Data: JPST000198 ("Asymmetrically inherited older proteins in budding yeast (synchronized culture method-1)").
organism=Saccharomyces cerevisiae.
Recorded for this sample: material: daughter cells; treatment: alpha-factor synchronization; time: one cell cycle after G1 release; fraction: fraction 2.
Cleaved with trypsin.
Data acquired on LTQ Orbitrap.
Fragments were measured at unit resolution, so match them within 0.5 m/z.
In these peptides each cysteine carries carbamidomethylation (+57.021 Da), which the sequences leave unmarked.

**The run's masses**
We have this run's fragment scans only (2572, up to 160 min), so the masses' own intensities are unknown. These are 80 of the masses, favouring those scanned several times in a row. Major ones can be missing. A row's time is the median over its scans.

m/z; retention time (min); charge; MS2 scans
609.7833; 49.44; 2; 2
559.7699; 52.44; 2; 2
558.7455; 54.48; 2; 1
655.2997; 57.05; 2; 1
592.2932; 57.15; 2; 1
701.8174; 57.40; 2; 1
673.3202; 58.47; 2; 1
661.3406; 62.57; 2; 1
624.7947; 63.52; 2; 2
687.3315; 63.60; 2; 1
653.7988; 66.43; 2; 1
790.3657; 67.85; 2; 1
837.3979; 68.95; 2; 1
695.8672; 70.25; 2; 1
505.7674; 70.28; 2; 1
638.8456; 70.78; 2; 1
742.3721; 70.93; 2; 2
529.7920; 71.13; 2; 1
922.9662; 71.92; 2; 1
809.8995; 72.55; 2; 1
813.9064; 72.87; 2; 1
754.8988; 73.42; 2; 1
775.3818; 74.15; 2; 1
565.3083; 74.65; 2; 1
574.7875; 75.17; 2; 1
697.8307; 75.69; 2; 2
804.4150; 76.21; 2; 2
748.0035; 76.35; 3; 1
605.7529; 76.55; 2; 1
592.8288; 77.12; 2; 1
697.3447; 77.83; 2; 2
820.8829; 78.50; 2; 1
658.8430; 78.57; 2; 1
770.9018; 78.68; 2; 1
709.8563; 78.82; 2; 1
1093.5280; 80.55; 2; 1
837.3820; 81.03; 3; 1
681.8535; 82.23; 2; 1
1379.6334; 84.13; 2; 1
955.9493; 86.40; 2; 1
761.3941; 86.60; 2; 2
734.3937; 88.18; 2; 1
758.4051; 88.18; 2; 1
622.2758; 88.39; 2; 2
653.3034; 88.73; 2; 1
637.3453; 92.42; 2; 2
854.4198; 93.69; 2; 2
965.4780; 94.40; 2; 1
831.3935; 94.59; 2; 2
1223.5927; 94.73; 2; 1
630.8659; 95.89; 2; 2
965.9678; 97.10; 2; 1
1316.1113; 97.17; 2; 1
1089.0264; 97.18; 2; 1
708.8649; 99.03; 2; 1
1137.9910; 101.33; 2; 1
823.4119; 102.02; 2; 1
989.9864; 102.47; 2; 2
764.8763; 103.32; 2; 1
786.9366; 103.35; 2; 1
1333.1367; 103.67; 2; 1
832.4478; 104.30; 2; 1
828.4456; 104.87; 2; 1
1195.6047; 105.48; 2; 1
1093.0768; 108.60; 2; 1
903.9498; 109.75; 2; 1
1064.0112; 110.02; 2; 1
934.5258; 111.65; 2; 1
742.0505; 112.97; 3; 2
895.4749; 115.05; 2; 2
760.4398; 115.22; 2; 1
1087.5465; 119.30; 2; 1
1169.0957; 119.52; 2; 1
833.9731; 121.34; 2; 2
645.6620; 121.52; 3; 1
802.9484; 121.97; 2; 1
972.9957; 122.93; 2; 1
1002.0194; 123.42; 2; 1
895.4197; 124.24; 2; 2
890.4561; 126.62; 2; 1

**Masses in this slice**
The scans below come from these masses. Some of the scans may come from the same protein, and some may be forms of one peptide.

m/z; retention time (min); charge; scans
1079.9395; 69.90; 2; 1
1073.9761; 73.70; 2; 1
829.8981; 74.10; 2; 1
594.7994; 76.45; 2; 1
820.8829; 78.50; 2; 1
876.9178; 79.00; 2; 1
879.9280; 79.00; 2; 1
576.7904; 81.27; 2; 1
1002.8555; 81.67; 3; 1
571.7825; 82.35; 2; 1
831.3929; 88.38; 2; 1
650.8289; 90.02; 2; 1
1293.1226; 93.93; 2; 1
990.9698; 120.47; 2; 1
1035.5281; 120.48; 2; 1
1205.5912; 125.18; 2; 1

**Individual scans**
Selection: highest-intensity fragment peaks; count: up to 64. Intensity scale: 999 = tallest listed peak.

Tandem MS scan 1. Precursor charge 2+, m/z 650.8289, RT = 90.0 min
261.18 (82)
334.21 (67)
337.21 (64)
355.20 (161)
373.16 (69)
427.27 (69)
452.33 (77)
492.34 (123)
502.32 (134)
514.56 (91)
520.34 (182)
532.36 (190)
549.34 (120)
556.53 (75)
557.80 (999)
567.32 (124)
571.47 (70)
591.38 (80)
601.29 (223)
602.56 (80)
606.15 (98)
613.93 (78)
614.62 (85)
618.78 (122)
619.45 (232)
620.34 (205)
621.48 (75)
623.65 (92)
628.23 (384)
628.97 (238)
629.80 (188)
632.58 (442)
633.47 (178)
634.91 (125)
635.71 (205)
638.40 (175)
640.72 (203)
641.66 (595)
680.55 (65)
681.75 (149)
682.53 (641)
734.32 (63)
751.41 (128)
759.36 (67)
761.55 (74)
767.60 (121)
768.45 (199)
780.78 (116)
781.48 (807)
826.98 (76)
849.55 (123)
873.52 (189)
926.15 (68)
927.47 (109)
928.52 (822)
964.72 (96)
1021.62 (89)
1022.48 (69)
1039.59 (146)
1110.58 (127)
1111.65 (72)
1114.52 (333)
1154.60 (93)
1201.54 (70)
Fragment assignments: y3 +ALK(+6.02) = 337.21, y4 +D = 452.33, y5 +D = 567.32, y6 +D = 682.53, y7 +V = 781.48, y8 +F = 928.52, y9 +W = 1114.52, y9++ = 557.80, y10 +S = 1201.54, b3 +VSW = 373.16, b4 +F = 520.34, b5 +V = 619.45, b6 +D = 734.32, b7 +D = 849.55, b3-H2O = 355.20, b4-H2O = 502.32, a4 = 492.34, a5 = 591.38, b5-H2O or y10++ = 601.29, prec-H2O++ = 641.66
Leading candidate: VSWFVDDDALK(+6.02)
Probability: 99%
Source protein: 6-phosphogluconolactonase-like protein 1 (SOL1, P50278)

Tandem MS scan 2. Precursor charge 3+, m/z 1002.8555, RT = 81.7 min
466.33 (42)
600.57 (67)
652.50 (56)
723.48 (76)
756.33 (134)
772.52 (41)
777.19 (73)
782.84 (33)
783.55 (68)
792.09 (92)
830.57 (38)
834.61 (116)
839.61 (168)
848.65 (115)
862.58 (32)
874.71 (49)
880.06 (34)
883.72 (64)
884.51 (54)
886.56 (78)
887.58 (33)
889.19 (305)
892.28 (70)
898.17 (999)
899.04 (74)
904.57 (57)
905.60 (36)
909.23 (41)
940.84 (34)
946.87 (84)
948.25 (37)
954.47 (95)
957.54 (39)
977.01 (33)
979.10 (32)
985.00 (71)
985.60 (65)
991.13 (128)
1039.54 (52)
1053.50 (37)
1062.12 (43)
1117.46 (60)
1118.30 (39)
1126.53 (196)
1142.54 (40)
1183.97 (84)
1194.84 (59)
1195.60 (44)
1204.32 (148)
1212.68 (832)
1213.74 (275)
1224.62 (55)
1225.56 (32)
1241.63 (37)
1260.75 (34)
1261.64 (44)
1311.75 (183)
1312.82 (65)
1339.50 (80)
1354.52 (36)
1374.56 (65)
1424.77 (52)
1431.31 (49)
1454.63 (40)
Fragment assignments: y7 = 772.52, y11 = 1212.68, y12 +V = 1311.75, y13 +I = 1424.77, y14++ +K = 777.19, y15++ +D = 834.61, y19++ = 1062.12, y20++ +K = 1126.53, y21++ +D = 1183.97, b7 = 756.33, b11 = 1224.62, b12 +D = 1339.50, b13 +D = 1454.63, b14++ +K = 792.09, b15++ +I = 848.65, b16++ +V = 898.17, b22++ = 1204.32, b23++ +I = 1260.75, b26+++ +QVL = 954.47, b15-H2O++ = 839.61, b16-H2O++ = 889.19, y25+++ or b17++ = 946.87, y11 13C = 1213.74, b11 13C = 1225.56, y12 13C = 1312.82
Leading candidate: APLEDDDKKPDDDKIVPLTEGDIQVLK
Probability: 99%
Source protein: 26S proteasome regulatory subunit 7 homolog (RPT1, P33299)

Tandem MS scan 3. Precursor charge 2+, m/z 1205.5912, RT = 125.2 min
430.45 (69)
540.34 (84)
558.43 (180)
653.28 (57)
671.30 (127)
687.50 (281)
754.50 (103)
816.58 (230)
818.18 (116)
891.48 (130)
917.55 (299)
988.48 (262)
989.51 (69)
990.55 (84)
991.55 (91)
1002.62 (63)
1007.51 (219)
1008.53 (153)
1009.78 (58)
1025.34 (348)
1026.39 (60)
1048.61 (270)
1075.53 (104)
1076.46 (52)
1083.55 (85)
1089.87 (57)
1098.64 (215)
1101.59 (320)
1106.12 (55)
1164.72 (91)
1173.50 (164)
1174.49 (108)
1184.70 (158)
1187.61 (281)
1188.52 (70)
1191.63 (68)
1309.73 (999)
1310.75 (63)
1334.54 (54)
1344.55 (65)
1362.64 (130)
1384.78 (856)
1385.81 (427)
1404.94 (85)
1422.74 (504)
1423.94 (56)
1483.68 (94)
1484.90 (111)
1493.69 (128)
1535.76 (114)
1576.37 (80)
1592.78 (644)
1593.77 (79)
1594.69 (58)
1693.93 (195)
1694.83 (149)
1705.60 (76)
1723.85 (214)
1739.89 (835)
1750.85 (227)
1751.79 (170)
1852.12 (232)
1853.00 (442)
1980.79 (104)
Fragment assignments: y4 = 430.45, y6 +EQ = 687.50, y7 +E = 816.58, y8 +T = 917.55, y9 +M = 1048.61, y11 +TC = 1309.73, y12 +L = 1422.74, y13 +L = 1535.76, y14 +G = 1592.78, y15 +F = 1739.89, y16 +I = 1853.00, y18++ +PV = 1025.34, y19++ +M(+15.99) = 1098.64, b6 = 671.30, b9 +FGL = 988.48, b10 +L = 1101.59, b12 +TC = 1362.64, b13 +M = 1493.69, b15 +TE = 1723.85, b17 +EQ = 1980.79, y10-NH3 = 1191.63, y19-H2O++ = 1089.87, b6-H2O = 653.28, b10-H2O = 1083.55, b11-H2O = 1184.70, b12-H2O = 1344.55, b5-H2O or y5-H2O = 540.34, y5 or b5 = 558.43, b9 13C = 989.51, y11 13C = 1310.75, y12 13C = 1423.94, y14 13C = 1593.77
Leading candidate: VDM(+15.99)PVIFGLLTCMTEEQALAR
Probability: 98%
Source protein: 6,7-dimethyl-8-ribityllumazine synthase (RIB4, P50861)

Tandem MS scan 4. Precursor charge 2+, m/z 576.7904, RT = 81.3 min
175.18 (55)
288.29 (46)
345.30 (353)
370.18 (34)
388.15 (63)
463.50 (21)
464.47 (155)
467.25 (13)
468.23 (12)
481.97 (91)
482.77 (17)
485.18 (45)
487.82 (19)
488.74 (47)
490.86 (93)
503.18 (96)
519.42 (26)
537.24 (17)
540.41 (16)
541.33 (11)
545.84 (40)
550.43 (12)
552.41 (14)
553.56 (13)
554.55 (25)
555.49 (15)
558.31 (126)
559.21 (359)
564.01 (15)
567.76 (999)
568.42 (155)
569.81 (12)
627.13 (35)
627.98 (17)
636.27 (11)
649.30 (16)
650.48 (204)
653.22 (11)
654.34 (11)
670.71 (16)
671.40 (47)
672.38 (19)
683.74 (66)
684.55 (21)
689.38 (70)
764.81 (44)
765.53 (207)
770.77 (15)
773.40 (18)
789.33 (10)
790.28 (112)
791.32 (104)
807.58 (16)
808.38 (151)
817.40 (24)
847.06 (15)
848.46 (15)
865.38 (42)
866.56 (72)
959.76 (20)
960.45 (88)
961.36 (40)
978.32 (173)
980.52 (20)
Fragment assignments: nothing assigned
Leading candidate: no reliable match

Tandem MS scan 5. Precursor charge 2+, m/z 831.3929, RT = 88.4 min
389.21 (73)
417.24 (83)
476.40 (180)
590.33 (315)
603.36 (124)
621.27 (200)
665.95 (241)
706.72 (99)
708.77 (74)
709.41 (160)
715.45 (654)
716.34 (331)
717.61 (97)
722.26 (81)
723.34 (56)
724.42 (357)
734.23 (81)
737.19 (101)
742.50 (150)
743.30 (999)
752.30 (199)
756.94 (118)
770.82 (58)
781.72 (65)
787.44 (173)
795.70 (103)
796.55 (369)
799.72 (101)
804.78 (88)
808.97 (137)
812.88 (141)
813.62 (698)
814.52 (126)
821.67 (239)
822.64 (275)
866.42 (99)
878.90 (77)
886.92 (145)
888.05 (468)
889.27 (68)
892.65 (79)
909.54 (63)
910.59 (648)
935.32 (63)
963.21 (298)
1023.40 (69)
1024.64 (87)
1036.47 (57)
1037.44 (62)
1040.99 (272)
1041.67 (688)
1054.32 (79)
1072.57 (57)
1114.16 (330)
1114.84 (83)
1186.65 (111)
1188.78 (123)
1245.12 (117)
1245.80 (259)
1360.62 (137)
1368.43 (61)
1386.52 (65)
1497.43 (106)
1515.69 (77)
Fragment assignments: y6 = 709.41, y7 +S = 796.55, y8 +N = 910.59, y9 +M = 1041.67, y10 +F = 1188.78, y11 +G = 1245.80, y12 +D = 1360.62, y13++ +S = 724.42, b4 = 417.24, b6 +GF = 621.27, b7 +M = 752.30, b8 +N = 866.42, y8-H2O = 892.65, y9-NH3 = 1024.64, y13-H2O++ = 715.45, b6-H2O = 603.36, b7-H2O = 734.23, b9-H2O = 935.32, a4 = 389.21, prec-H2O++ = 822.64
Leading candidate: VDSDGFMNSLNSIEK(+6.02)
Probability: 99%
Source protein: Acyl-protein thioesterase 1 (YLR118C, Q12354)

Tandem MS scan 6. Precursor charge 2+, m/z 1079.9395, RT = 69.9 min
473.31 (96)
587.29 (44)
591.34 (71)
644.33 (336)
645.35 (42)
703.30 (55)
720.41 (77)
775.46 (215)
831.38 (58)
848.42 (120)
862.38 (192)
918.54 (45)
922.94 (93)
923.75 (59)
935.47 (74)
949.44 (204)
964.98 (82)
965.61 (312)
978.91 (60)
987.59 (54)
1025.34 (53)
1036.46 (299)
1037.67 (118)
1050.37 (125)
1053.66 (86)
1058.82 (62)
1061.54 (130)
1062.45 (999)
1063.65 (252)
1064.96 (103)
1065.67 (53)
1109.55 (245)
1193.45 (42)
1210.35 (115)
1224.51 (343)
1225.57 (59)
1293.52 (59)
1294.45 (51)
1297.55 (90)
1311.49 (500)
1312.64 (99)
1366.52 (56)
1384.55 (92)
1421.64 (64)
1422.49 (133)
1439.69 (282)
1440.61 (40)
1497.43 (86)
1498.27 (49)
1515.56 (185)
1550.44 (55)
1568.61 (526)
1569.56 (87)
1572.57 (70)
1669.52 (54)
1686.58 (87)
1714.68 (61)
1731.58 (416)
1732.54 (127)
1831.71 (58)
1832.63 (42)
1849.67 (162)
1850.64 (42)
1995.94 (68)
Fragment assignments: y3 +YYK = 473.31, y4 +N = 587.29, y5 +G = 644.33, y6 +M = 775.46, y7 +S = 862.38, y8 +S = 949.44, y9 +C = 1109.55, y10 +D = 1224.51, y11 +S = 1311.49, y12 +Q = 1439.69, y13 +E = 1568.61, y14 +Y = 1731.58, y15++ +I = 922.94, y16++ +E = 987.59, b5 = 591.34, b7 +EQ = 848.42, b8 +S = 935.47, b9 +D = 1050.37, b10 +C = 1210.35, b11 +S = 1297.55, b12 +S = 1384.55, b13 +M = 1515.56, b14 +G = 1572.57, b15 +N = 1686.58, b16 +Y = 1849.67, y11-H2O = 1293.52, y12-H2O = 1421.64, y12-NH3 = 1422.49, y14-NH3 = 1714.68, b6-NH3 = 703.30, b7-NH3 = 831.38, b8-NH3 = 918.54, b10-NH3 = 1193.45, b12-H2O = 1366.52, b13-H2O = 1497.43, b15-NH3 = 1669.52, b16-H2O = 1831.71, y5 13C = 645.35, y10 13C = 1225.57, y11 13C = 1312.64, y12 13C = 1440.61, b13-H2O 13C = 1498.27, y13 13C = 1569.56, y14 13C = 1732.54, b16 13C = 1850.64
Leading candidate: ANEIYEQSDCSSMGNYYK
Probability: 99%
Source protein: Mitochondrial metalloendopeptidase OMA1 (OMA1, P36163)

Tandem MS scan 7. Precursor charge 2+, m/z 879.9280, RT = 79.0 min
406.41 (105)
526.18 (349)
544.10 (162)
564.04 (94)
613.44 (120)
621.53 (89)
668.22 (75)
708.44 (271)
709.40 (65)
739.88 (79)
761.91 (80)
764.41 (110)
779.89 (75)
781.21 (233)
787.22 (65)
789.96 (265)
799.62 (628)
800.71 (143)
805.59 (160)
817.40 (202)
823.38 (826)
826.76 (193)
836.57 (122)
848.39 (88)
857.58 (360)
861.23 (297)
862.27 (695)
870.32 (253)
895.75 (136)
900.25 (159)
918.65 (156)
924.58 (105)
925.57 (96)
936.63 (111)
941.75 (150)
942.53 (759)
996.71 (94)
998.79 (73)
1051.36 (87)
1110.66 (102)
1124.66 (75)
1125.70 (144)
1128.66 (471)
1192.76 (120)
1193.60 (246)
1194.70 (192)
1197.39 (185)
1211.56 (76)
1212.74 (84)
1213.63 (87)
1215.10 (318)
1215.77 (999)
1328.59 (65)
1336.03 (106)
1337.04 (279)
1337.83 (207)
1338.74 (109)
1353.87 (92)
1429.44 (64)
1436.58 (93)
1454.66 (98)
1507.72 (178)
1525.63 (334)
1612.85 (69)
Fragment assignments: y9 = 942.53, y10 +W = 1128.66, y11 +S = 1215.77, y12 +I = 1328.59, y14++ +ET = 779.89, b5 = 544.10, b7 +SW = 817.40, y8-H2O++ = 406.41, y9-H2O = 924.58, y10-H2O = 1110.66, b5-H2O = 526.18, b6-H2O = 613.44
Leading candidate: AEETISWLDSNTTASK(+6.02)
Probability: 90%
Source protein: Heat shock protein SSA1 (SSA1, P10591)

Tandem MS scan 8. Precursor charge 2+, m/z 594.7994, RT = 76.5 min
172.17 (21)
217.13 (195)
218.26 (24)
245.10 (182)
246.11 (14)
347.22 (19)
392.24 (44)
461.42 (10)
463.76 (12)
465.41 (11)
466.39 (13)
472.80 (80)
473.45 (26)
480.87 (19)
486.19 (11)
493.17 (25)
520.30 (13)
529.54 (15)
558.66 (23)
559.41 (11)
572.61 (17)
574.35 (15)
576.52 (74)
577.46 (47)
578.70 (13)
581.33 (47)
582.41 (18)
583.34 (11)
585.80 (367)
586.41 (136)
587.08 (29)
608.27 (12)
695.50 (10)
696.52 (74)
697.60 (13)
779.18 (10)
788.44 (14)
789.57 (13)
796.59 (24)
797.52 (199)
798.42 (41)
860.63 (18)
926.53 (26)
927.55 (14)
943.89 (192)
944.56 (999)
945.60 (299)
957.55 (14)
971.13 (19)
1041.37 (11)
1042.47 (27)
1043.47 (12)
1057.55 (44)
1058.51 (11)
Fragment assignments: y5 = 581.33, y6 +D = 696.52, y7 +T = 797.52, y8 +F = 944.56, y8++ = 472.80, y9 +I = 1057.55, b2 +MI = 245.10, b3 +F = 392.24, b4 +T = 493.17, y8-H2O = 926.53, a2 = 217.13, prec-H2O++ = 585.80, y5 13C = 582.41, y6 13C = 697.60, y7 13C = 798.42, y8 13C = 945.60, y9 13C = 1058.51
Leading candidate: MIFTDDELAK(+6.02)
Probability: 99%
Source protein: 27S pre-rRNA (guanosine(2922)-2'-O)-methyltransferase (SPB1, P25582)

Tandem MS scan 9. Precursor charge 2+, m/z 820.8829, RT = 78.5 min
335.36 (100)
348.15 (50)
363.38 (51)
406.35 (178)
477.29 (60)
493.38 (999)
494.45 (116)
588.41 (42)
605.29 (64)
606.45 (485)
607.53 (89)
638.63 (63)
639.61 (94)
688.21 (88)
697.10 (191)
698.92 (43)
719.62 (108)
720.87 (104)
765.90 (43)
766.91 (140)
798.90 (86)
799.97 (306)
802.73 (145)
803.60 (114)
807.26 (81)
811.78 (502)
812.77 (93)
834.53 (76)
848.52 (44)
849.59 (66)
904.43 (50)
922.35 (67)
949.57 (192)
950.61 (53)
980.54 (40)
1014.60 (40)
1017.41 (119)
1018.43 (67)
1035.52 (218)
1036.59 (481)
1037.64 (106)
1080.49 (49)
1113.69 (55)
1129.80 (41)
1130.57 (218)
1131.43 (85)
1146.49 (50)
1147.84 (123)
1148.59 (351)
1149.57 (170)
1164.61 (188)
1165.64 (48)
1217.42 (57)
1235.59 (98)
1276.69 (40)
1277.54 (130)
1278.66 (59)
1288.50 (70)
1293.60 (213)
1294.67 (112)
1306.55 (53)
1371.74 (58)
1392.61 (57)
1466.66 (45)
Fragment assignments: y2 +CR = 335.36, y3 +A = 406.35, y4 +S = 493.38, y5 +L = 606.45, y6 +I = 719.62, y7 +D = 834.53, y8 +D = 949.57, y9 +S = 1036.59, y10 +Q = 1164.61, y11 +E = 1293.60, y12 +V = 1392.61, y12++ = 697.10, b3 +TFV = 348.15, b4 +E = 477.29, b5 +Q = 605.29, b7 +SD = 807.26, b8 +D = 922.35, b9 +I = 1035.52, b10 +L = 1148.59, b11 +S = 1235.59, b12 +A = 1306.55, b13 +C = 1466.66, y10-H2O = 1146.49, y11-NH3 = 1276.69, b8-H2O = 904.43, b10-H2O = 1130.57, prec-H2O++ = 811.78, y4 13C = 494.45, y5 13C = 607.53, y8 13C = 950.61, y9 13C = 1037.64, b10-H2O 13C = 1131.43, b10 13C = 1149.57, y10 13C = 1165.64, y11 13C = 1294.67
Leading candidate: TFVEQSDDILSACR
Probability: 99%
Source protein: ATP-dependent RNA helicase ROK1 (ROK1, P45818)

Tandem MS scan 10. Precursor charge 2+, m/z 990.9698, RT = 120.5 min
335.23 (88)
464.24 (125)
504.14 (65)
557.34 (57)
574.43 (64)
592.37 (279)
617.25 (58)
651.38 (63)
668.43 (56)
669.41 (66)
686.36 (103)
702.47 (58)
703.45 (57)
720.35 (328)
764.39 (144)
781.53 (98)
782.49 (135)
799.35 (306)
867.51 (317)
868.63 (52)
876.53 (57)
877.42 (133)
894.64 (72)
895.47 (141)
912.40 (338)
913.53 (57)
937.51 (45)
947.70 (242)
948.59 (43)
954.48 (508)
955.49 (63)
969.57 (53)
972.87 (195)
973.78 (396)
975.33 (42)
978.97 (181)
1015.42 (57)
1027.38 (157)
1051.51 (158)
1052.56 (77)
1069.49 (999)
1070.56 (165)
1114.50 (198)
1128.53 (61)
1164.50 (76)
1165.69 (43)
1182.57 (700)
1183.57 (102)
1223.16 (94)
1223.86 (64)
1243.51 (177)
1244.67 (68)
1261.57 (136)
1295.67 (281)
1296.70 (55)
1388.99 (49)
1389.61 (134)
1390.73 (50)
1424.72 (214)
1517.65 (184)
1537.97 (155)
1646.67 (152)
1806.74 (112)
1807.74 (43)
Fragment assignments: y2 +CR = 335.23, y3 +E = 464.24, y4 +Q = 592.37, y5 +Q = 720.35, y6 +F = 867.51, y7 +S = 954.48, y8 +D = 1069.49, y9 +I = 1182.57, y10 +I = 1295.67, y11 +E = 1424.72, y12 +L = 1537.97, y15++ +NEI = 947.70, b5 = 557.34, b6 +E = 686.36, b7 +I = 799.35, b8 +I = 912.40, b9 +D = 1027.38, b10 +S = 1114.50, b11 +F = 1261.57, b12 +Q = 1389.61, b13 +Q = 1517.65, b14 +E = 1646.67, b15 +C = 1806.74, y4-H2O = 574.43, y5-H2O = 702.47, y7-NH3 = 937.51, y8-H2O = 1051.51, y9-H2O = 1164.50, b6-H2O = 668.43, b6-NH3 = 669.41, b7-H2O = 781.53, b7-NH3 = 782.49, b8-H2O = 894.64, b8-NH3 = 895.47, b11-H2O = 1243.51, y6 13C = 868.63, b8 13C = 913.53, y7 13C = 955.49, y8 13C = 1070.56, y9-H2O 13C = 1165.69, y9 13C = 1183.57, y10 13C = 1296.70, b12 13C = 1390.73, b15 13C = 1807.74
Leading candidate: SNEILEIIDSFQQECR
Probability: 99%
Source protein: tRNA-dihydrouridine(47) synthase [NAD(P)(+)] (DUS3, Q06053)

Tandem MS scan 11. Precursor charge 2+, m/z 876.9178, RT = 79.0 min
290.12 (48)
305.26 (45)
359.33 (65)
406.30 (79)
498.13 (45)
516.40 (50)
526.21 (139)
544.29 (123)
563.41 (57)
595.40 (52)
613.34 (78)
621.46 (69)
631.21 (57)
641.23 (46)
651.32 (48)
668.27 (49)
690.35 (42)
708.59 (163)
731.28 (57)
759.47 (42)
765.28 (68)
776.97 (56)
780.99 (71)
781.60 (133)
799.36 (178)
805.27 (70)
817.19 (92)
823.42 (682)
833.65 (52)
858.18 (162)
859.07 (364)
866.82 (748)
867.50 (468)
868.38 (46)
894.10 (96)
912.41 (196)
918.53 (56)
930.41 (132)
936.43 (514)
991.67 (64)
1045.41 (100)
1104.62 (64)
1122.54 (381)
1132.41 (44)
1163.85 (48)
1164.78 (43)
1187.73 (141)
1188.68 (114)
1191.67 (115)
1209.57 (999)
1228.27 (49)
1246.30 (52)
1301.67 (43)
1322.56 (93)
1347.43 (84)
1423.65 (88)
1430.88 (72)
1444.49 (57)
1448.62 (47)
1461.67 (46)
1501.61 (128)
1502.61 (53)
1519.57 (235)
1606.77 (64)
Against scan 7, the neutral mass is about 6.02 Da lighter. Shared peaks include that scan's b5 and b7. Shifted by that mass, divided by the ion's charge: that scan's y9 to 936.43, y10 to 1122.54, y11 to 1209.57, y12 to 1322.56, y14++ to 776.97.
Fragment assignments: y3 +ASK = 305.26, y4 +T = 406.30, y6 +NT = 621.46, y7 +S = 708.59, y8 +D = 823.42, y9 +L = 936.43, y10 +W = 1122.54, y11 +S = 1209.57, y12 +I = 1322.56, y13 +T = 1423.65, y14++ +E = 776.97, b5 = 544.29, b6 +S = 631.21, b7 +W = 817.19, b8 +L = 930.41, b9 +D = 1045.41, b10 +S = 1132.41, b12 +NT = 1347.43, b13 +T = 1448.62, b14 +A = 1519.57, b15 +S = 1606.77, y7-H2O = 690.35, y8-H2O = 805.27, y9-H2O = 918.53, y11-H2O = 1191.67, b5-H2O = 526.21, b6-H2O = 613.34, b7-H2O = 799.36, b8-H2O = 912.41, b14-H2O = 1501.61, a5 = 516.40, prec-H2O++ = 867.50
Leading candidate: AEETISWLDSNTTASK
Probability: 99%
Source protein: Heat shock protein SSA1 (SSA1, P10591)

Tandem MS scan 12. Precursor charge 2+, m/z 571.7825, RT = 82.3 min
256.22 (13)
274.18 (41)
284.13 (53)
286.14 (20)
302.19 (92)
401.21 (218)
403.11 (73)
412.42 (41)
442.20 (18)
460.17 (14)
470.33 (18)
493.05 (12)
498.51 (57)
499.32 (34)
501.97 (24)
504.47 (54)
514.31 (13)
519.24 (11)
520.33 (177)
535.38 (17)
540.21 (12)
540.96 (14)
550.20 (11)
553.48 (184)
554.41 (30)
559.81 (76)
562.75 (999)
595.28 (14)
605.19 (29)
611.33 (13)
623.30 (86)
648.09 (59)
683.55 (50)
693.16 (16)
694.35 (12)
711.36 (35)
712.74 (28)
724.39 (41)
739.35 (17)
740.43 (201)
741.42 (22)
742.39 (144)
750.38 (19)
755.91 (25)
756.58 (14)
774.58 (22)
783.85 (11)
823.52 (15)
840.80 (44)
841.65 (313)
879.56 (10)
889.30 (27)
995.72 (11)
Fragment assignments: y4 = 520.33, y5 +Y = 683.55, y6 +G = 740.43, y7 +T = 841.65, b2 +DW = 302.19, b3 +T = 403.11, b5 +GY = 623.30, b2-H2O = 284.13, a2 = 274.18, prec-H2O++ = 562.75, y6 13C = 741.42
Leading candidate: DWTGYLPER(+6.02)
Probability: 99%
Source protein: Histidine--tRNA ligase, mitochondrial (HTS1, P07263)

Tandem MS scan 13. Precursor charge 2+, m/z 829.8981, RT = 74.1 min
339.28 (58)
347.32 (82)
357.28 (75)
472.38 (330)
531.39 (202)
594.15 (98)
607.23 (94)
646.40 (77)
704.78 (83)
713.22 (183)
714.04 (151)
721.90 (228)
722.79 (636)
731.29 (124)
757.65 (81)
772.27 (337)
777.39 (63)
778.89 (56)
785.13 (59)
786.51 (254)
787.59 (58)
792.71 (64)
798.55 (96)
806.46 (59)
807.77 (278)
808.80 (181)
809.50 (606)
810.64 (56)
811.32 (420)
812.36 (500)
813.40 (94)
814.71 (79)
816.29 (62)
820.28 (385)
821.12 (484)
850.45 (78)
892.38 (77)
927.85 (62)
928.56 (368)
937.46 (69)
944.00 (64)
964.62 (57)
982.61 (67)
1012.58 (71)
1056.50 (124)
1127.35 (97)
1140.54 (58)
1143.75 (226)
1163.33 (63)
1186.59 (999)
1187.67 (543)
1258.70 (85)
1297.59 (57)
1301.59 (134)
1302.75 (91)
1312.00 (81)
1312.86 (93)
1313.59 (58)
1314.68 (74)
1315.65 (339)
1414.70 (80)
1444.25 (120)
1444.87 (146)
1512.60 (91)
Fragment assignments: y8 = 928.56, y9 +Q = 1056.50, y10 +S = 1143.75, y11 +D = 1258.70, y12 +G = 1315.65, y13 +E = 1444.87, y13++ = 722.79, b7 = 731.29, y7-NH3 = 798.55, y12-H2O = 1297.59, b7-H2O = 713.22, prec-H2O++ = 821.12
Leading candidate: TIEGDSQLSDEMSIK(+6.02)
Probability: 98%
Source protein: Clustered mitochondria protein 1 (CLU1, Q03690)

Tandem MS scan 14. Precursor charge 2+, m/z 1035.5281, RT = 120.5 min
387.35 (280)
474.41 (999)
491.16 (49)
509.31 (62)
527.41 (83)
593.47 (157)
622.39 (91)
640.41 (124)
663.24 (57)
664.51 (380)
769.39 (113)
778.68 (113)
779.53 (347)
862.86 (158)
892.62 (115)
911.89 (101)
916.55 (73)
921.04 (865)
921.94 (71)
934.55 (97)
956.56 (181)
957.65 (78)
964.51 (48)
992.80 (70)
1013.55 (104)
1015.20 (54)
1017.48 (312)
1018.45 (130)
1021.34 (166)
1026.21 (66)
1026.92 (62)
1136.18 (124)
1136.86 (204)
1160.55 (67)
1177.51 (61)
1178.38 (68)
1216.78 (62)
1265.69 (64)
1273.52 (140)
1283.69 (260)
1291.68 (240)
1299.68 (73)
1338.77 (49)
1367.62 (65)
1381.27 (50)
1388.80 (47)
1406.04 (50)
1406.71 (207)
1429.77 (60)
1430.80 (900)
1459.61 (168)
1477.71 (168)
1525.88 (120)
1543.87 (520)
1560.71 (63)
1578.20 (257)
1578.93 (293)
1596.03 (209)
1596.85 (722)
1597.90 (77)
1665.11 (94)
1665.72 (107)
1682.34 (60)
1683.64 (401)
Fragment assignments: y5 = 593.47, y6 +A = 664.51, y7 +D = 779.53, y8 +I = 892.62, y11 +FDE = 1283.69, y12 +F = 1430.80, y13 +I = 1543.87, y16++ +PSI = 921.04, y17++ +A = 956.56, b6 = 527.41, b7 +I = 640.41, b9 +FF = 934.55, b12 +DEI = 1291.68, b13 +D = 1406.71, b14 +A = 1477.71, y11-H2O = 1265.69, y13-H2O = 1525.88, b6-H2O = 509.31, b7-H2O = 622.39, b8-H2O = 769.39, b9-H2O = 916.55, b11-H2O = 1160.55, b13-H2O = 1388.80
Leading candidate: SAAPSIIFFDEIDALSPDR(+6.02)
Probability: 99%
Source protein: ATPase family gene 2 protein (AFG2, P32794)

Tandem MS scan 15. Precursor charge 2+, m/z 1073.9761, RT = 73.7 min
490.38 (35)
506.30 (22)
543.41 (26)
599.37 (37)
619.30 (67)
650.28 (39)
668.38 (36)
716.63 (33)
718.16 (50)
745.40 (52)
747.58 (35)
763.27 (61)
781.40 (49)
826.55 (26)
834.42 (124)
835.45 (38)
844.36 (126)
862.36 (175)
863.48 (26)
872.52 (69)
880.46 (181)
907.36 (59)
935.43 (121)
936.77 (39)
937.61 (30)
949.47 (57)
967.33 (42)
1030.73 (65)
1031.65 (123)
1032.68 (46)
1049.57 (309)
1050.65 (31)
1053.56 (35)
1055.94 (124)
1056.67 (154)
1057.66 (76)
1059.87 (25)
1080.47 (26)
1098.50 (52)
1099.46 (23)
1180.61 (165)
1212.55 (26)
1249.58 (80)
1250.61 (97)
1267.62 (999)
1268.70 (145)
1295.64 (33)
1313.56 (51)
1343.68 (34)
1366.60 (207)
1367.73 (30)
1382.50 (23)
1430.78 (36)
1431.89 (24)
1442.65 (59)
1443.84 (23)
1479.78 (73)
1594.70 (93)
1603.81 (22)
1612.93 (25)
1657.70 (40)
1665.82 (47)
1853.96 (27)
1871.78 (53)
Fragment assignments: y4 = 490.38, y5 +E = 619.30, y7 +SQ = 834.42, y8 +T = 935.43, y9 +N = 1049.57, y10 +M = 1180.61, y11 +S = 1267.62, y12 +V = 1366.60, y13 +L = 1479.78, y14 +D = 1594.70, y15 +A = 1665.82, y19++ = 1030.73, b7 = 668.38, b8 +L = 781.40, b9 +V = 880.46, b10 +S = 967.33, b11 +M = 1098.50, b12 +N = 1212.55, b13 +T = 1313.56, b16 +SQE = 1657.70, b18 +DV = 1871.78, y9-H2O = 1031.65, y11-H2O = 1249.58, y11-NH3 = 1250.61, b7-H2O = 650.28, b9-H2O = 862.36, b10-H2O = 949.47, b11-H2O = 1080.47, b13-H2O = 1295.64, b18-H2O = 1853.96, y7 13C = 835.45, b9-H2O 13C = 863.48, y9-H2O 13C = 1032.68, y9 13C = 1050.65, b11 13C = 1099.46, y11 13C = 1268.70, y12 13C = 1367.73
Leading candidate: SGSYSADLVSMNTSQEDVEK
Probability: 99%
Source protein: Folylpolyglutamate synthase (MET7, Q08645)

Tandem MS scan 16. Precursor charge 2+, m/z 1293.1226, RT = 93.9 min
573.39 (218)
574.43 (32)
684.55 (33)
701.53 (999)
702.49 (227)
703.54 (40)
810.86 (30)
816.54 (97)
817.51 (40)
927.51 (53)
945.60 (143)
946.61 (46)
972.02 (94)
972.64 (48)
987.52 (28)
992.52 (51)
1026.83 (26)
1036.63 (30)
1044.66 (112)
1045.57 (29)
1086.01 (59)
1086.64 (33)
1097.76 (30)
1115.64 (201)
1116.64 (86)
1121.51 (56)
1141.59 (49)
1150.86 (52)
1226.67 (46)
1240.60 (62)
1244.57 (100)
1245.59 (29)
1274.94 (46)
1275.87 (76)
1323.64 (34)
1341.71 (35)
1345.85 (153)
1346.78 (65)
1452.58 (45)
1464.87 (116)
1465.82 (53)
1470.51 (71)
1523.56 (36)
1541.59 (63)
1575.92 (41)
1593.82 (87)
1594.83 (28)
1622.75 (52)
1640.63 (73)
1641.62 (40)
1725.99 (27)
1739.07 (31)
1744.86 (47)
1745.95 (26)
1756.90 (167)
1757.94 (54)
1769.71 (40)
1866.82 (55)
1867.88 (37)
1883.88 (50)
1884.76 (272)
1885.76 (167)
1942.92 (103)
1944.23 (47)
Fragment assignments: nothing assigned
Leading candidate: unknown

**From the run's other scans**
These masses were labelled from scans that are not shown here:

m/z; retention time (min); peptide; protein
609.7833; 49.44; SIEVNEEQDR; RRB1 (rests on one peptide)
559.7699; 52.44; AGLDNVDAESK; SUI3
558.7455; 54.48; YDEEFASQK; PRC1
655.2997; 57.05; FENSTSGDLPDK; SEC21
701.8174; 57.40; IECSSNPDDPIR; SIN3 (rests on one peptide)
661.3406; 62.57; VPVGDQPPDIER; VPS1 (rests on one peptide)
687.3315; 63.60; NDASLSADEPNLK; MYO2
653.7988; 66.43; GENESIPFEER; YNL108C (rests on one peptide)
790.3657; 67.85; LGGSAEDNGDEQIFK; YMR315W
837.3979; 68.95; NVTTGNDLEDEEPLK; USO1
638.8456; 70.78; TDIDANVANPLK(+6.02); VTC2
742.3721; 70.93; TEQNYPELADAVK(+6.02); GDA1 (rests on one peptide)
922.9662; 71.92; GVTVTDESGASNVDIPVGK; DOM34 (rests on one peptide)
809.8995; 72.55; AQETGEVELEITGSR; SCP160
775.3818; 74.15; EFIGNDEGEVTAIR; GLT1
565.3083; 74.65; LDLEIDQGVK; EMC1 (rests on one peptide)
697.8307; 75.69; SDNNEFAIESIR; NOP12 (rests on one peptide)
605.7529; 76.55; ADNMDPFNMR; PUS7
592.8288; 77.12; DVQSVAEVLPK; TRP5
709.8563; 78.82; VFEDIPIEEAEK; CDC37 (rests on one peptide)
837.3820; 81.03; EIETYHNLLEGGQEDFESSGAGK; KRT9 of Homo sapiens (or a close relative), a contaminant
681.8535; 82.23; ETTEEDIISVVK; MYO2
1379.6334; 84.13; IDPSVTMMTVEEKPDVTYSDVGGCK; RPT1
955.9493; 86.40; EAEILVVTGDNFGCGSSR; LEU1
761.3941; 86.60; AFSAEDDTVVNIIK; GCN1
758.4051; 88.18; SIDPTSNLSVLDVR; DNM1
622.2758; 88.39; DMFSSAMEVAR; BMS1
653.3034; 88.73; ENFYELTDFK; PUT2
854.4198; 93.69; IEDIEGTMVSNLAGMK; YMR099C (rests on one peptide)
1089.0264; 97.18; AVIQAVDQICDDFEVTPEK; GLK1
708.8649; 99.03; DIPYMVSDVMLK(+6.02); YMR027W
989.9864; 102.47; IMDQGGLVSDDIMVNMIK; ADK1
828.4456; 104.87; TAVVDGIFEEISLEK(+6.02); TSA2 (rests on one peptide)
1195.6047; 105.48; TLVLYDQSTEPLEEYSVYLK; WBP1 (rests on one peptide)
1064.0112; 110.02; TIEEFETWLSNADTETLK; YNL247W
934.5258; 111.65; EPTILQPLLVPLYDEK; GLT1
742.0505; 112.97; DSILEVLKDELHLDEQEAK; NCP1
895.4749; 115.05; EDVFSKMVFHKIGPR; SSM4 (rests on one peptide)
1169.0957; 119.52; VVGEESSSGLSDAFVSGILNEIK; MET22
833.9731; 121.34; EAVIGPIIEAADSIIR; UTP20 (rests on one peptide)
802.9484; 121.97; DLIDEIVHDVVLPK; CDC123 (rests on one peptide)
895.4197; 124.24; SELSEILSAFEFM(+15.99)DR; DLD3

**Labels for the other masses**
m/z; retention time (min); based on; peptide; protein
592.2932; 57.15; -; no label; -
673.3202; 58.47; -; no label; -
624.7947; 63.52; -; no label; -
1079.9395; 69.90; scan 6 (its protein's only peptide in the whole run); ANEIYEQSDCSSMGNYYK; OMA1 (rests on one peptide)
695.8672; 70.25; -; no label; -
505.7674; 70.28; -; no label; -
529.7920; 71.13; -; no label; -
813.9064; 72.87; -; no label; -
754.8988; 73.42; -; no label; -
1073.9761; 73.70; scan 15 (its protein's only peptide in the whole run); SGSYSADLVSMNTSQEDVEK; MET7 (rests on one peptide)
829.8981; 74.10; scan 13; TIEGDSQLSDEMSIK(+6.02); CLU1
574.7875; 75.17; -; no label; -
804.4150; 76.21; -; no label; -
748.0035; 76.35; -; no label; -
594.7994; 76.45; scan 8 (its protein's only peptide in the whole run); MIFTDDELAK(+6.02); SPB1 (rests on one peptide)
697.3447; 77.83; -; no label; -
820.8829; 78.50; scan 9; TFVEQSDDILSACR; ROK1
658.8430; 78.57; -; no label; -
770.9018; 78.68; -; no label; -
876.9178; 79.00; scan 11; AEETISWLDSNTTASK; SSA1
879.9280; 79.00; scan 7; AEETISWLDSNTTASK(+6.02); SSA1
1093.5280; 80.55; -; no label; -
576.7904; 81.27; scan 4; no label; -
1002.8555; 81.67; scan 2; APLEDDDKKPDDDKIVPLTEGDIQVLK; RPT1
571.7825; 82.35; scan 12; DWTGYLPER(+6.02); HTS1
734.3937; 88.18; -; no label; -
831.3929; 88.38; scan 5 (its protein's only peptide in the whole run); VDSDGFMNSLNSIEK(+6.02); YLR118C (rests on one peptide)
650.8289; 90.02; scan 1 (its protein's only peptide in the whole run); VSWFVDDDALK(+6.02); SOL1 (rests on one peptide)
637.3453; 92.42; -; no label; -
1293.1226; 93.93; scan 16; no label; -
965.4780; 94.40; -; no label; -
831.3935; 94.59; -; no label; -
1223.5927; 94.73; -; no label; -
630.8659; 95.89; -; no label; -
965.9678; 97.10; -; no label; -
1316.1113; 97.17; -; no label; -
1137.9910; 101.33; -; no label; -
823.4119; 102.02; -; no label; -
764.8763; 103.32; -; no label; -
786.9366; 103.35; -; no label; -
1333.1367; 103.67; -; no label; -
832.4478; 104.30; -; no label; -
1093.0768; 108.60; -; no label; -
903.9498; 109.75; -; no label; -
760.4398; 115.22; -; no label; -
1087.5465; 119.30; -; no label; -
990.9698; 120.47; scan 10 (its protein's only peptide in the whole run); SNEILEIIDSFQQECR; DUS3 (rests on one peptide)
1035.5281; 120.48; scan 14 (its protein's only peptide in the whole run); SAAPSIIFFDEIDALSPDR(+6.02); AFG2 (rests on one peptide)
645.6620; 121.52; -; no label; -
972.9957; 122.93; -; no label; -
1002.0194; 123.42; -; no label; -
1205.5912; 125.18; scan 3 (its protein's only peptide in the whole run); VDM(+15.99)PVIFGLLTCMTEEQALAR; RIB4 (rests on one peptide)
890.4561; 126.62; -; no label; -